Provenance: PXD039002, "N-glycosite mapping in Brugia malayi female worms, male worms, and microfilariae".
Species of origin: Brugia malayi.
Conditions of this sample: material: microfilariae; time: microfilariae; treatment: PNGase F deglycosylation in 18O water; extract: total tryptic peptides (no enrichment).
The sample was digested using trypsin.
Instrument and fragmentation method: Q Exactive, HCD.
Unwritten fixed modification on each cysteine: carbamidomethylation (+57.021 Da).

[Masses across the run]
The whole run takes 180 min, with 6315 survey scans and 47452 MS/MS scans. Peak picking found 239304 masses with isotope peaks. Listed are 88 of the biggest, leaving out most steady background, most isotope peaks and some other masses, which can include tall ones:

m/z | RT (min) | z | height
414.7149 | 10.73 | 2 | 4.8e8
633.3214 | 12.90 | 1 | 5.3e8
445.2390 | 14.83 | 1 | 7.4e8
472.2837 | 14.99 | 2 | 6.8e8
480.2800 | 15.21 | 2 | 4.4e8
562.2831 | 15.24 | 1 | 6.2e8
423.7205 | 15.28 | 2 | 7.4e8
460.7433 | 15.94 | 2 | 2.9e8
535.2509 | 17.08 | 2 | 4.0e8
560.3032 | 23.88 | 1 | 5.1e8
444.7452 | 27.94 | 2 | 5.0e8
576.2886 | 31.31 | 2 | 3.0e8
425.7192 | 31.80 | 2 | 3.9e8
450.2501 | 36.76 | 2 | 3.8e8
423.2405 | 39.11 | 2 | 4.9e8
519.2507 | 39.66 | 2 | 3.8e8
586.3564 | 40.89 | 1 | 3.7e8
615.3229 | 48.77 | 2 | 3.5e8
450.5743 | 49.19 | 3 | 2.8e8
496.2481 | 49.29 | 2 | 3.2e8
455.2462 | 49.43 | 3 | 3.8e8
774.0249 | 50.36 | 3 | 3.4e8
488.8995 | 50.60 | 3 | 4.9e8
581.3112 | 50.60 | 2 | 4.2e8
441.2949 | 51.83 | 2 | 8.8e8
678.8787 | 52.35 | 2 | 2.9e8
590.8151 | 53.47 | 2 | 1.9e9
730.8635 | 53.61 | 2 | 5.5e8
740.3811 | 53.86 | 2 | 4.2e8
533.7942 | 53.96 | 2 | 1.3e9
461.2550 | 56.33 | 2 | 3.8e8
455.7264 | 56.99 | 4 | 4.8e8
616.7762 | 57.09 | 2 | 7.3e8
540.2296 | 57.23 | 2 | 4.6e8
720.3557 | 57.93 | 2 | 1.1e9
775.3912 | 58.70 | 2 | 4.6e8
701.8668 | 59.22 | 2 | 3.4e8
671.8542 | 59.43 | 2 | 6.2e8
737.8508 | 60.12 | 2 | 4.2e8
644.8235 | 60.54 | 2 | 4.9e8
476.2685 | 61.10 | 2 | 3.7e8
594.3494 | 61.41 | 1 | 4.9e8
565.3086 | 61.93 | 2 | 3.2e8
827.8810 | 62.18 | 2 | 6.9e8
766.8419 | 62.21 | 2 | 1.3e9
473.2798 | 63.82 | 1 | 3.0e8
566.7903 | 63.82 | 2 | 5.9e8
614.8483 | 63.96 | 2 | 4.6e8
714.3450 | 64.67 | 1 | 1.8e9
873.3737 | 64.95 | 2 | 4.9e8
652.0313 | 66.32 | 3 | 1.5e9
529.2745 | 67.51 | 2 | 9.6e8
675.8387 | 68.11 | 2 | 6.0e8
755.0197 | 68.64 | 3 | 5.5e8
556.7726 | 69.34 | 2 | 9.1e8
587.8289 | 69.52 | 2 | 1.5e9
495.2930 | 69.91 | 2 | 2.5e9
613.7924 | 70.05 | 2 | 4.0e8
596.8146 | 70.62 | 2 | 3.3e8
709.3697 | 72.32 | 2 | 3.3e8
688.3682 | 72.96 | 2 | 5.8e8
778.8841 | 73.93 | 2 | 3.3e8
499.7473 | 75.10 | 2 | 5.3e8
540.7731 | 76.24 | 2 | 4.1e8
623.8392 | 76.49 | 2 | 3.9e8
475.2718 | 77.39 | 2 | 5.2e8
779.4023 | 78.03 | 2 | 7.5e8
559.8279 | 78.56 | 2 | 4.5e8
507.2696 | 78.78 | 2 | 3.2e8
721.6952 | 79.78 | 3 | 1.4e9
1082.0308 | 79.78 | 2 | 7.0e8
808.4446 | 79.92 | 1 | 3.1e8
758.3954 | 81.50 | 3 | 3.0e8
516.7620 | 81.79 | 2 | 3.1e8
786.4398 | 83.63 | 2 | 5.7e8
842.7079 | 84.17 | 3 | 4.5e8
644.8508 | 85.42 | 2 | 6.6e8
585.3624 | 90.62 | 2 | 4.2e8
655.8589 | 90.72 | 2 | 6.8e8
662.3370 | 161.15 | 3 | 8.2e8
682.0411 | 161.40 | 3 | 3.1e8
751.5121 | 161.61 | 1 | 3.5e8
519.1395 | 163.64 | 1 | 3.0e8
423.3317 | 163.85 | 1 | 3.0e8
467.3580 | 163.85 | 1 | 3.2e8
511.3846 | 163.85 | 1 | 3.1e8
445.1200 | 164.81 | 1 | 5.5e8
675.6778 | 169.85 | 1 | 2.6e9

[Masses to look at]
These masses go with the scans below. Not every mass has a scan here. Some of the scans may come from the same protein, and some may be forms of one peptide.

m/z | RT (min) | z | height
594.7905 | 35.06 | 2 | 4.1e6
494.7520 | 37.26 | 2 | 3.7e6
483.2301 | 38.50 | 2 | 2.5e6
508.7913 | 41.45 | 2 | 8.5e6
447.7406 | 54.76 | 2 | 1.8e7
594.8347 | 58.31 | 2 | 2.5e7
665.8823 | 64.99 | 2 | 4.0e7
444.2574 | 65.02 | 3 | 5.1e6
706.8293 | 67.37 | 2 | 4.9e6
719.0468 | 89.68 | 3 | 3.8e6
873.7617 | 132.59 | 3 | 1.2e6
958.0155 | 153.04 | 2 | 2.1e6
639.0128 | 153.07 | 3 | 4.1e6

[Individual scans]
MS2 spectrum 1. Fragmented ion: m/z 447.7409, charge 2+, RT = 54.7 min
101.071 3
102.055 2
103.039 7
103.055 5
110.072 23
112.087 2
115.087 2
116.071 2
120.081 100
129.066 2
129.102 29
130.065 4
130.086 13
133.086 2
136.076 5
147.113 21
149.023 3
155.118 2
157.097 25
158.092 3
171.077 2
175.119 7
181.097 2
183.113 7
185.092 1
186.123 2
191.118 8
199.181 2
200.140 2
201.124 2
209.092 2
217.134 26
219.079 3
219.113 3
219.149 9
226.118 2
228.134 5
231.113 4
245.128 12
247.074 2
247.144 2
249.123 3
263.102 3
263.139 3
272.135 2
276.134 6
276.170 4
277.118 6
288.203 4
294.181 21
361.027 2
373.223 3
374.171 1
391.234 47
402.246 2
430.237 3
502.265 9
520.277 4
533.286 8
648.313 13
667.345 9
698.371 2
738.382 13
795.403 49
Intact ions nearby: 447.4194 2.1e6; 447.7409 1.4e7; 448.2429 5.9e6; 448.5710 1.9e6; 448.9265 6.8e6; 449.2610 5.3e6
Assignments: y1+ at 147.113, y2+ at 294.181, y3+ at 391.234, y4+ at 520.277, y5+ at 667.345, y6+ at 738.382, y7+ at 795.403, b2+ at 157.097, b3+ at 228.134, y1-NH3+ at 130.086, y2-H2O+ at 276.170, y3-H2O+ at 373.223, y4-H2O+ at 502.265, a2+ at 129.102, a3+ at 200.140, int(GA-CO) at 101.071, int(GA) at 129.066, int(AF-CO) at 191.118, int(PF-CO) at 217.134, int(AF) at 219.113, int(PF) at 245.128, int(FE-CO) at 249.123, int(GAF) at 276.134, int(FE) at 277.118, int(FEP) at 374.171, imm E at 102.055, imm F at 120.081
Putative peptide: VGAFEPFK
ID confidence: secure
Other candidates: none
Protein: Nucleolar protein 56 (Bma-nol-56, A0A4E9FEM3)

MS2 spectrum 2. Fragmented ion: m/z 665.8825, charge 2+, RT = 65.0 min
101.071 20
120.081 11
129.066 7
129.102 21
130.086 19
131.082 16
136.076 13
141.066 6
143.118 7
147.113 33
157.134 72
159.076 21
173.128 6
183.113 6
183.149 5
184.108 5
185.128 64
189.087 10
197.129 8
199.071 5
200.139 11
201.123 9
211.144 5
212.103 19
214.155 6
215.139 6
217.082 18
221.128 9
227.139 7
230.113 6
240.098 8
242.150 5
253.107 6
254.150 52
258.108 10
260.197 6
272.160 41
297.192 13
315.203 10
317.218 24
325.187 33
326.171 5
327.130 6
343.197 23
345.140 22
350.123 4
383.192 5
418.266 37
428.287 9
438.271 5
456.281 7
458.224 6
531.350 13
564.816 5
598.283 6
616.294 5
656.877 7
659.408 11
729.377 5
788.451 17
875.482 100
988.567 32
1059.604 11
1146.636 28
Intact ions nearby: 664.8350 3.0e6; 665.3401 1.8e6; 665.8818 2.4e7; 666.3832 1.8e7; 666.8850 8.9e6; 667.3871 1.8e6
Assignments: y1+ at 147.113, y2+ at 260.197, y3+ at 317.218, y4+ at 418.266, y5+ at 531.350, y6+ at 659.408, y7+ at 788.451, y8+ at 875.482, y9+ at 988.567, y10+ at 1059.604, y11+ at 1146.636, b2+ at 185.128, b3+ at 272.160, b4+ at 343.197, b5+ at 456.281, y1-H2O+ at 129.102, y1-NH3+ at 130.086, y11-H2O++ at 564.816, b3-H2O+ at 254.150, b4-H2O+ at 325.187, b5-H2O+ at 438.271, a2+ at 157.134, a4+ at 315.203, a5+ at 428.287, p-H2O++ at 656.877, int(AS-CO) at 131.082, int(AS-H2O) at 141.066, int(AS) at 159.076, int(IS-CO) at 173.128, int(IS-H2O) at 183.113, int(SE-CO) at 189.087, int(IT-H2O) at 197.129, int(SE-H2O) at 199.071, int(IS) at 201.123, int(ASA-H2O) at 212.103, int(QI-CO) at 214.155, int(IT) at 215.139, int(SE) at 217.082, int(ASA) at 230.113, int(EQ-H2O) at 240.098, int(QI) at 242.150, int(EQ) at 258.108, int(SEQ-H2O) at 327.130, int(SEQ) at 345.140, int(ISEQ) at 458.224, imm Q at 101.071
Putative peptide: LASAISEQITGIK
ID confidence: secure
Other candidates: none
Protein: Nucleolar protein 56 (Bma-nol-56, A0A4E9FEM3)

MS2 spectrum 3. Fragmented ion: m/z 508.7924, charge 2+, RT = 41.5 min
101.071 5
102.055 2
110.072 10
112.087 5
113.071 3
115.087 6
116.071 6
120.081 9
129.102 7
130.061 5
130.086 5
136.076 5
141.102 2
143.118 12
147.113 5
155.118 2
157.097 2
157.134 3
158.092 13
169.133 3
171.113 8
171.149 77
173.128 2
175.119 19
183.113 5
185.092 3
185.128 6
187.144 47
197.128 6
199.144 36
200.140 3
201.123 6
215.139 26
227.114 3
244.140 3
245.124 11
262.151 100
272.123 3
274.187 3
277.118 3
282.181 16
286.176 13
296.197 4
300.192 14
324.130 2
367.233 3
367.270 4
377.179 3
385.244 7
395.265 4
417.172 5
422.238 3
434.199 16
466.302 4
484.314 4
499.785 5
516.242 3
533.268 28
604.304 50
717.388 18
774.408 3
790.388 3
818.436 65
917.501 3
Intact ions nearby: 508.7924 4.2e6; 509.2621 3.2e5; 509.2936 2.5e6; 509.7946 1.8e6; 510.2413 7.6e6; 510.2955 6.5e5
Assignments: y1+ at 175.119, y2+ at 262.151, y3+ at 377.179, y4+ at 434.199, y5+ at 533.268, y6+ at 604.304, y7+ at 717.388, y8+ at 818.436, y9+ at 917.501, b2+ at 199.144, b3+ at 300.192, b5+ at 484.314, y1-NH3+ at 158.092, y2-H2O+ at 244.140, y2-NH3+ at 245.124, y4-NH3+ at 417.172, y5-NH3+ at 516.242, b3-H2O+ at 282.181, b4-H2O+ at 395.265, b5-H2O+ at 466.302, a2+ at 171.149, p-H2O++ at 499.785, int(VG-CO) at 129.102, int(AV-CO) at 143.118, int(VG) at 157.097, int(LA-CO) at 157.134, int(AV) at 171.113, int(VT-CO) at 173.128, int(VT-H2O) at 183.113, int(LA) at 185.128, int(TL-CO) at 187.144, int(TL-H2O) at 197.128, int(VT) at 201.123, int(TL) at 215.139, int(VGD) at 272.123, int(TLA) at 286.176, int(VTLA) at 385.244, imm R-NH3 at 112.087
Putative peptide: VVTLAVGDSR
ID confidence: secure
Other candidates: none
Protein: Nucleolar protein 56 (Bma-nol-56, A0A4E9FEM3)

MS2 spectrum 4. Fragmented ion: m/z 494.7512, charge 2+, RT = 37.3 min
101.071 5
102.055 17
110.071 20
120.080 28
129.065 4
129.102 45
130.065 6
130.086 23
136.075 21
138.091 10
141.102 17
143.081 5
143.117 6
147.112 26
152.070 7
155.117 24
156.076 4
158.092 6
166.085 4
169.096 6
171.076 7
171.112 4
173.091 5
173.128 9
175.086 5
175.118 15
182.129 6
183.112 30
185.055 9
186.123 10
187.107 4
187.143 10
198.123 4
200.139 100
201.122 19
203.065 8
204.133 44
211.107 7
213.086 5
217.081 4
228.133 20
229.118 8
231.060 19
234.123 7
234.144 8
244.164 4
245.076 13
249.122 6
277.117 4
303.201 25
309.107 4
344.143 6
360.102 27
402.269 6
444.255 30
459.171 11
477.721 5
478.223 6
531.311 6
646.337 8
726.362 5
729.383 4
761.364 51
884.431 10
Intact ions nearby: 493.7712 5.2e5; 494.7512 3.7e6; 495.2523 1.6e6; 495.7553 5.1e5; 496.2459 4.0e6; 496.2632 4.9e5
Assignments: y1+ at 147.112, y2+ at 204.133, y3+ at 303.201, y4+ at 402.269, y5+ at 531.311, y6+ at 646.337, y7+ at 761.364, b2+ at 228.133, y1-H2O+ at 129.102, y1-NH3+ at 130.086, y2-H2O+ at 186.123, y2-NH3+ at 187.107, b2-NH3+ at 211.107, a2+ at 200.139, int(LDD) at 344.143, int(DDE) at 360.102, int(DDEV) at 459.171, imm E at 102.055
Putative peptide: NLDDEVVGK
ID confidence: secure
Other candidates: none
Protein: Nucleolar protein 56 (Bma-nol-56, A0A4E9FEM3)

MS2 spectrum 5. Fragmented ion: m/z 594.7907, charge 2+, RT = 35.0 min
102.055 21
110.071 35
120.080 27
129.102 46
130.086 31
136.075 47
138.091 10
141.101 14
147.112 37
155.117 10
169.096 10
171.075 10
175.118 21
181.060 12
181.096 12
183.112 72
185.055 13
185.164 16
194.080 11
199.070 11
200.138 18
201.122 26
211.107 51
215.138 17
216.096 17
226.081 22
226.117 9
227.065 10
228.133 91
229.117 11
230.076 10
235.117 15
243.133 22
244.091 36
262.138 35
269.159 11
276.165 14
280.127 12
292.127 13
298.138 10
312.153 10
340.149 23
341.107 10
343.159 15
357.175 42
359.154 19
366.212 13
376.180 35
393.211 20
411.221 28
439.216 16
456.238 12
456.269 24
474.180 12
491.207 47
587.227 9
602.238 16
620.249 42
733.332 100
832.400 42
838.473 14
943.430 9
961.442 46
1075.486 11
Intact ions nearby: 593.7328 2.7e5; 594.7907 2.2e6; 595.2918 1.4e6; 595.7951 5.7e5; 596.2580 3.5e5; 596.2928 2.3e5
Assignments: y1+ at 147.112, y2+ at 262.138, y3+ at 376.180, y4+ at 491.207, y5+ at 620.249, y6+ at 733.332, y7+ at 832.400, y8+ at 961.442, y9+ at 1075.486, b2+ at 228.133, b3+ at 357.175, b4+ at 456.238, y1-H2O+ at 129.102, y1-NH3+ at 130.086, y3-NH3+ at 359.154, y4-NH3+ at 474.180, y5-H2O+ at 602.238, y8-H2O+ at 943.430, b2-NH3+ at 211.107, b3-NH3+ at 340.149, b4-NH3+ at 439.216, a2+ at 200.138, int(EV-CO) at 201.122, int(LE-CO) at 215.138, int(NE-CO) at 216.096, int(NE-H2O) at 226.081, int(EV) at 229.117, int(DN) at 230.076, int(LE) at 243.133, int(NE) at 244.091, int(NEV) at 343.159, imm E at 102.055
Putative peptide: LNEVLEDNDK
ID confidence: secure
Other candidates: none
Protein: Nucleolar protein 56 (Bma-nol-56, A0A4E9FEM3)

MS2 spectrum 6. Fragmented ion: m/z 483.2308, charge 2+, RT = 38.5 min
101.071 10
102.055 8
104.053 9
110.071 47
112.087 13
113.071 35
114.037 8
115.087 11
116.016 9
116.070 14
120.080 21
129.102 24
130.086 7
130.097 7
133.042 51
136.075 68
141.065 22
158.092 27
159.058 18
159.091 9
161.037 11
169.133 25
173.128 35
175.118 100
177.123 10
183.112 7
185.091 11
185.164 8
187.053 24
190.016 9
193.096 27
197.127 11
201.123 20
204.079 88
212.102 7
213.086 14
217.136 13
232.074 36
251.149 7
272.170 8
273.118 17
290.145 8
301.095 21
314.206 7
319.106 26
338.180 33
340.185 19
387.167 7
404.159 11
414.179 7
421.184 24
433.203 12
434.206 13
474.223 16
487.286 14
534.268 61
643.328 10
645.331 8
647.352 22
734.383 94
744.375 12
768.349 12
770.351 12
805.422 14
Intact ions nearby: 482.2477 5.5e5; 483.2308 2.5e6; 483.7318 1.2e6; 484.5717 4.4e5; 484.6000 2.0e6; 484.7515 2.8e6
Assignments: y1+ at 175.118, y2+ at 290.145, y3+ at 421.184, y4+ at 534.268, y5+ at 647.352, y6+ at 734.383, y7+ at 805.422, b2+ at 232.074, b3+ at 319.106, y1-NH3+ at 158.092, y2-NH3+ at 273.118, y3-NH3+ at 404.159, b3-H2O+ at 301.095, b4-H2O+ at 414.179, a1+ at 133.042, a2+ at 204.079, p-H2O++ at 474.223, int(SI-CO) at 173.128, int(SI-H2O) at 183.112, int(SI) at 201.123, int(SII) at 314.206, imm M at 104.053, imm R-NH3 at 112.087
Putative peptide: CASIIMDR
ID confidence: secure
Other candidates: none
Protein: Nucleolar protein 56 (Bma-nol-56, A0A4E9FEM3)

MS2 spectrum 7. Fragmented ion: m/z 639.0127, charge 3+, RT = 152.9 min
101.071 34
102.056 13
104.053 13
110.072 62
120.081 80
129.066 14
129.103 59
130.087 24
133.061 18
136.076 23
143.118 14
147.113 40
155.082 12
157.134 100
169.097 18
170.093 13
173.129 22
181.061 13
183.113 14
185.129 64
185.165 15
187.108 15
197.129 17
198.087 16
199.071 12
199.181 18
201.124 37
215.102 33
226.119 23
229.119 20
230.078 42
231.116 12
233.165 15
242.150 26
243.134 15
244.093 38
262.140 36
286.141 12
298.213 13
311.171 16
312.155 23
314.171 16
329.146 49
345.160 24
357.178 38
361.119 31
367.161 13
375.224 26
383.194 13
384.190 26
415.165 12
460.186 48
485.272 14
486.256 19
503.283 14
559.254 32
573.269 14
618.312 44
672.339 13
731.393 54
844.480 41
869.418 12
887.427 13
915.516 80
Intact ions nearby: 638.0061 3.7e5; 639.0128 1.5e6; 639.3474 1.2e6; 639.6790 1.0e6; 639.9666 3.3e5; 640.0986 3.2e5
Assignments: y1+ at 147.113, y2+ at 262.140, y3+ at 375.224, y4+ at 503.283, y5+ at 618.312, y6+ at 731.393, y7+ at 844.480, y8+ at 915.516, b2+ at 215.102, b3+ at 329.146, b4+ at 460.186, b5+ at 559.254, b6+ at 672.339, b8+ at 887.427, y1-H2O+ at 129.103, y1-NH3+ at 130.087, y4-H2O+ at 485.272, y4-NH3+ at 486.256, b8-H2O+ at 869.418, a2+ at 187.108, int(IAL) at 298.213, int(NMV) at 345.160, int(LDQ) at 357.178, int(DNM) at 361.119, imm Q at 101.071, imm M at 104.053
Putative peptide: VDNMVIQSIALLDQLDK
ID confidence: secure
Other candidates: none
Protein: Nucleolar protein 56 (Bma-nol-56, A0A4E9FEM3)

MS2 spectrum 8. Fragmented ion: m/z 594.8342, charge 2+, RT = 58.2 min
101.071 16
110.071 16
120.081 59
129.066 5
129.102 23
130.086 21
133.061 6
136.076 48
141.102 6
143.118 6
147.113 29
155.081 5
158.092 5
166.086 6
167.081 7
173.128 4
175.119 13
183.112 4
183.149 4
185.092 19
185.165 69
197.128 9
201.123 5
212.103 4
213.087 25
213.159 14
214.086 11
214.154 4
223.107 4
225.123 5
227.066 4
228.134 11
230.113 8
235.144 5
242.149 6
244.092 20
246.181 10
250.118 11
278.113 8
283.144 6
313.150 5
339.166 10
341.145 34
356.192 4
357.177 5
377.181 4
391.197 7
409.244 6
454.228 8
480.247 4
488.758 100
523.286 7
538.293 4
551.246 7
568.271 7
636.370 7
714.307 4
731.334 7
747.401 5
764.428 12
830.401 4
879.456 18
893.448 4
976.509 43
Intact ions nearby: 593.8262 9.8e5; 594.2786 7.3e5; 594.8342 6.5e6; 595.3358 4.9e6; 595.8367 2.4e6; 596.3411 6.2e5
Assignments: y1+ at 147.113, y2+ at 246.181, y3+ at 409.244, y4+ at 523.286, y5+ at 636.370, y6+ at 764.428, y7+ at 879.456, y8+ at 976.509, y8++ at 488.758, y9++ at 538.293, b2+ at 213.159, y1-H2O+ at 129.102, y1-NH3+ at 130.086, y6-NH3+ at 747.401, y8-NH3++ at 480.247, a2+ at 185.165, int(PD-CO) at 185.092, int(VP) at 197.128, int(PD) at 213.087, int(QL-CO) at 214.154, int(LN) at 228.134, int(QL) at 242.149, int(DQ) at 244.092, int(NY-CO) at 250.118, int(NY) at 278.113, int(PDQ) at 341.145, int(QLN) at 356.192, int(DQL) at 357.177, int(NYV) at 377.181, int(LNY) at 391.197, int(PDQL) at 454.228, int(PDQLN) at 568.271, int(PDQLNY) at 731.334, imm Q at 101.071, imm Y at 136.076
Putative peptide: LVPDQLNYVK
ID confidence: secure
Other candidates: none
Protein: Nucleolar protein 56 (Bma-nol-56, A0A4E9FEM3)

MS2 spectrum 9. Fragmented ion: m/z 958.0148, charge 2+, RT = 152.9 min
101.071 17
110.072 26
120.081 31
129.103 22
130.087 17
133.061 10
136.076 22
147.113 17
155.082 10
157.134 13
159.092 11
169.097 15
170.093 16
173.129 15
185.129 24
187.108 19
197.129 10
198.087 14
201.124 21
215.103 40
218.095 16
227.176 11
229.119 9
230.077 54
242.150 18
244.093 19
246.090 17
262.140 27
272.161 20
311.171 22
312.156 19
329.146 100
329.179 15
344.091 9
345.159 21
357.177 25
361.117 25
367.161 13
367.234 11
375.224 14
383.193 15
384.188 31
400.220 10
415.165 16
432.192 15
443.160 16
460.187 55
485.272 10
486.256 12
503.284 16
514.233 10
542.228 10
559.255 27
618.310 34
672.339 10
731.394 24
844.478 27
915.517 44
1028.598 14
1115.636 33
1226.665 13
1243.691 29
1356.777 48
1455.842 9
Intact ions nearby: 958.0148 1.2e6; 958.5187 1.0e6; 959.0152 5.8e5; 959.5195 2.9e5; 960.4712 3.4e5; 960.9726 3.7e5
The same neutral mass as scan 7, at another charge and at about the same time. The peaks in common include scan 7's y1+, y2+, y3+, y4+, y5+, y6+, y7+ and y8+.
Assignments: y1+ at 147.113, y2+ at 262.140, y3+ at 375.224, y4+ at 503.284, y5+ at 618.310, y6+ at 731.394, y7+ at 844.478, y8+ at 915.517, y9+ at 1028.598, y10+ at 1115.636, y11+ at 1243.691, y12+ at 1356.777, y13+ at 1455.842, b2+ at 215.103, b3+ at 329.146, b4+ at 460.187, b5+ at 559.255, b6+ at 672.339, y1-H2O+ at 129.103, y1-NH3+ at 130.087, y4-H2O+ at 485.272, y4-NH3+ at 486.256, y11-NH3+ at 1226.665, b4-NH3+ at 443.160, b5-NH3+ at 542.228, a2+ at 187.108, a4+ at 432.192, int(IA-CO) at 157.134, int(SI-CO) at 173.129, int(IA) at 185.129, int(SI) at 201.124, int(NM-CO) at 218.095, int(LL) at 227.176, int(LD) at 229.119, int(DN) at 230.077, int(IQ) at 242.150, int(DQ) at 244.093, int(NM) at 246.090, int(SIA) at 272.161, int(NMV) at 345.159, int(LDQ) at 357.177, int(DNM) at 361.117, int(QSIA) at 400.220, imm Q at 101.071
Putative peptide: VDNMVIQSIALLDQLDK
ID confidence: secure
Other candidates: none
Protein: Nucleolar protein 56 (Bma-nol-56, A0A4E9FEM3)

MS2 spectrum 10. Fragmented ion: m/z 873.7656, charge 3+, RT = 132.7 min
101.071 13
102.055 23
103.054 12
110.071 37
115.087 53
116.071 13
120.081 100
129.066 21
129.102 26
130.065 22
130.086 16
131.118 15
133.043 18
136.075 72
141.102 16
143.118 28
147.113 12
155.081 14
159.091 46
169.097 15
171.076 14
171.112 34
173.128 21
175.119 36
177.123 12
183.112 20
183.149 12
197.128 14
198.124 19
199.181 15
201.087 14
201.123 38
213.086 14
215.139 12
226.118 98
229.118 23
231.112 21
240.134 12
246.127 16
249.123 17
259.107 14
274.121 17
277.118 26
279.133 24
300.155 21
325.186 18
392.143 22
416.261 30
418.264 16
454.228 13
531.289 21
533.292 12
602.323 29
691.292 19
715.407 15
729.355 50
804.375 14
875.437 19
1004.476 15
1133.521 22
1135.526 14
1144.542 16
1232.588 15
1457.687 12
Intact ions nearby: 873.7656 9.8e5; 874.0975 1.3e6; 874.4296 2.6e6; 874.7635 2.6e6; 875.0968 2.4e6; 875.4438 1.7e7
Assignments: y1+ at 175.119, y3+ at 416.261, y4+ at 531.289, y5+ at 602.323, y6+ at 715.407, y7+ at 875.437, y8+ at 1004.476, y9+ at 1133.521, y10+ at 1232.588, y12+ at 1457.687, y12++ at 729.355, b2+ at 171.112, b3+ at 300.155, b6+ at 691.292, b7+ at 804.375, b11-H2O+ at 1144.542, a2+ at 143.118, int(PQV) at 325.186, int(FED) at 392.143, int(PQVE) at 454.228, imm Q at 101.071, imm E at 102.055, imm F at 120.081, imm C(cam) at 133.043
Putative peptide: VAEFEDIGTSIPQVEECIADLQR
ID confidence: probable
Other candidates: none
Protein: Nucleolar protein 56 (Bma-nol-56, A0A4E9FEM3)

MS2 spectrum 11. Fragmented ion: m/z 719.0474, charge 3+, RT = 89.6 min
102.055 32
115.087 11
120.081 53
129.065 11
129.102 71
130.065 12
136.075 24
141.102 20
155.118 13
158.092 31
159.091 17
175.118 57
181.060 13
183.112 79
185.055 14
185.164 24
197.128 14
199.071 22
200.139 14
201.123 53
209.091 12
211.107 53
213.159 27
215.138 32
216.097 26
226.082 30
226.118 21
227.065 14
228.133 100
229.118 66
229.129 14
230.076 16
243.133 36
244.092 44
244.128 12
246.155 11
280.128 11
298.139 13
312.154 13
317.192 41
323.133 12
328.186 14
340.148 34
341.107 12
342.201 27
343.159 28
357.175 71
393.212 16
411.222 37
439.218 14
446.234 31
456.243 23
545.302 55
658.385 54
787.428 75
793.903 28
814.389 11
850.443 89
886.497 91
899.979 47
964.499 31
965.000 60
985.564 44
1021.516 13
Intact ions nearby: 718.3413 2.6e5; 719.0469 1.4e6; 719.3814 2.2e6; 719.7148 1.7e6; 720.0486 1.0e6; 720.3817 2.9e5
Compared with scan 5, the neutral mass is about 966.55 Da heavier. The peaks in common include that scan's b2+, b3+ and b4+.
Assignments: y1+ at 175.118, y2+ at 246.155, y3+ at 317.192, y4+ at 446.234, y5+ at 545.302, y6+ at 658.385, y7+ at 787.428, y8+ at 886.497, y9+ at 985.564, y14++ at 793.903, y15++ at 850.443, y16++ at 899.979, y17++ at 964.499, y18++ at 1021.516, b2+ at 228.133, b3+ at 357.175, b4+ at 456.243, y1-NH3+ at 158.092, y2-NH3+ at 229.129, b2-NH3+ at 211.107, b3-NH3+ at 340.148, b4-NH3+ at 439.218, a2+ at 200.139, int(VL-CO) at 185.164, int(EV-CO) at 201.123, int(VL) at 213.159, int(LE-CO) at 215.138, int(NE-CO) at 216.097, int(NE-H2O) at 226.082, int(EV) at 229.118, int(DN) at 230.076, int(LE) at 243.133, int(NE) at 244.092, int(DK) at 244.128, int(VVE) at 328.186, int(EVL) at 342.201, int(NEV) at 343.159, imm E at 102.055, y17++ 13C at 965.000
Putative peptide: LNEVLEDNDKVVEIVEAAR
ID confidence: secure
Other candidates: none
Protein: Nucleolar protein 56 (Bma-nol-56, A0A4E9FEM3)

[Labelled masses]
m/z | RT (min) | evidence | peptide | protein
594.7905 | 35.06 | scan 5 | LNEVLEDNDK | Bma-nol-56
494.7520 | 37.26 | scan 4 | NLDDEVVGK | Bma-nol-56
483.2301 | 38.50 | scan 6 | CASIIMDR | Bma-nol-56
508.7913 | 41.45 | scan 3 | VVTLAVGDSR | Bma-nol-56
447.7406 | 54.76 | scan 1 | VGAFEPFK | Bma-nol-56
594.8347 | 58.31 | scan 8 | LVPDQLNYVK | Bma-nol-56
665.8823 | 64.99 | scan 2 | LASAISEQITGIK | Bma-nol-56
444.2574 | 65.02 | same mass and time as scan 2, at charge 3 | LASAISEQITGIK | Bma-nol-56
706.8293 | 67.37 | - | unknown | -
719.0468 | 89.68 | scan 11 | LNEVLEDNDKVVEIVEAAR | Bma-nol-56
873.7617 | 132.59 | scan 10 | VAEFEDIGTSIPQVEECIADLQR | Bma-nol-56
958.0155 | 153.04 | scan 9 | VDNMVIQSIALLDQLDK | Bma-nol-56
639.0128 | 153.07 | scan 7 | VDNMVIQSIALLDQLDK | Bma-nol-56

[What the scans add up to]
- Scans 1, 2, 3, 4, 5, 6, 7, 8, 9, 10 and 11: 10 peptides of Nucleolar protein 56 (Bma-nol-56, A0A4E9FEM3). These scans cover residues 21-43, 50-57, 93-115, 168-184, 207-224 and 226-253 of its 598 residues.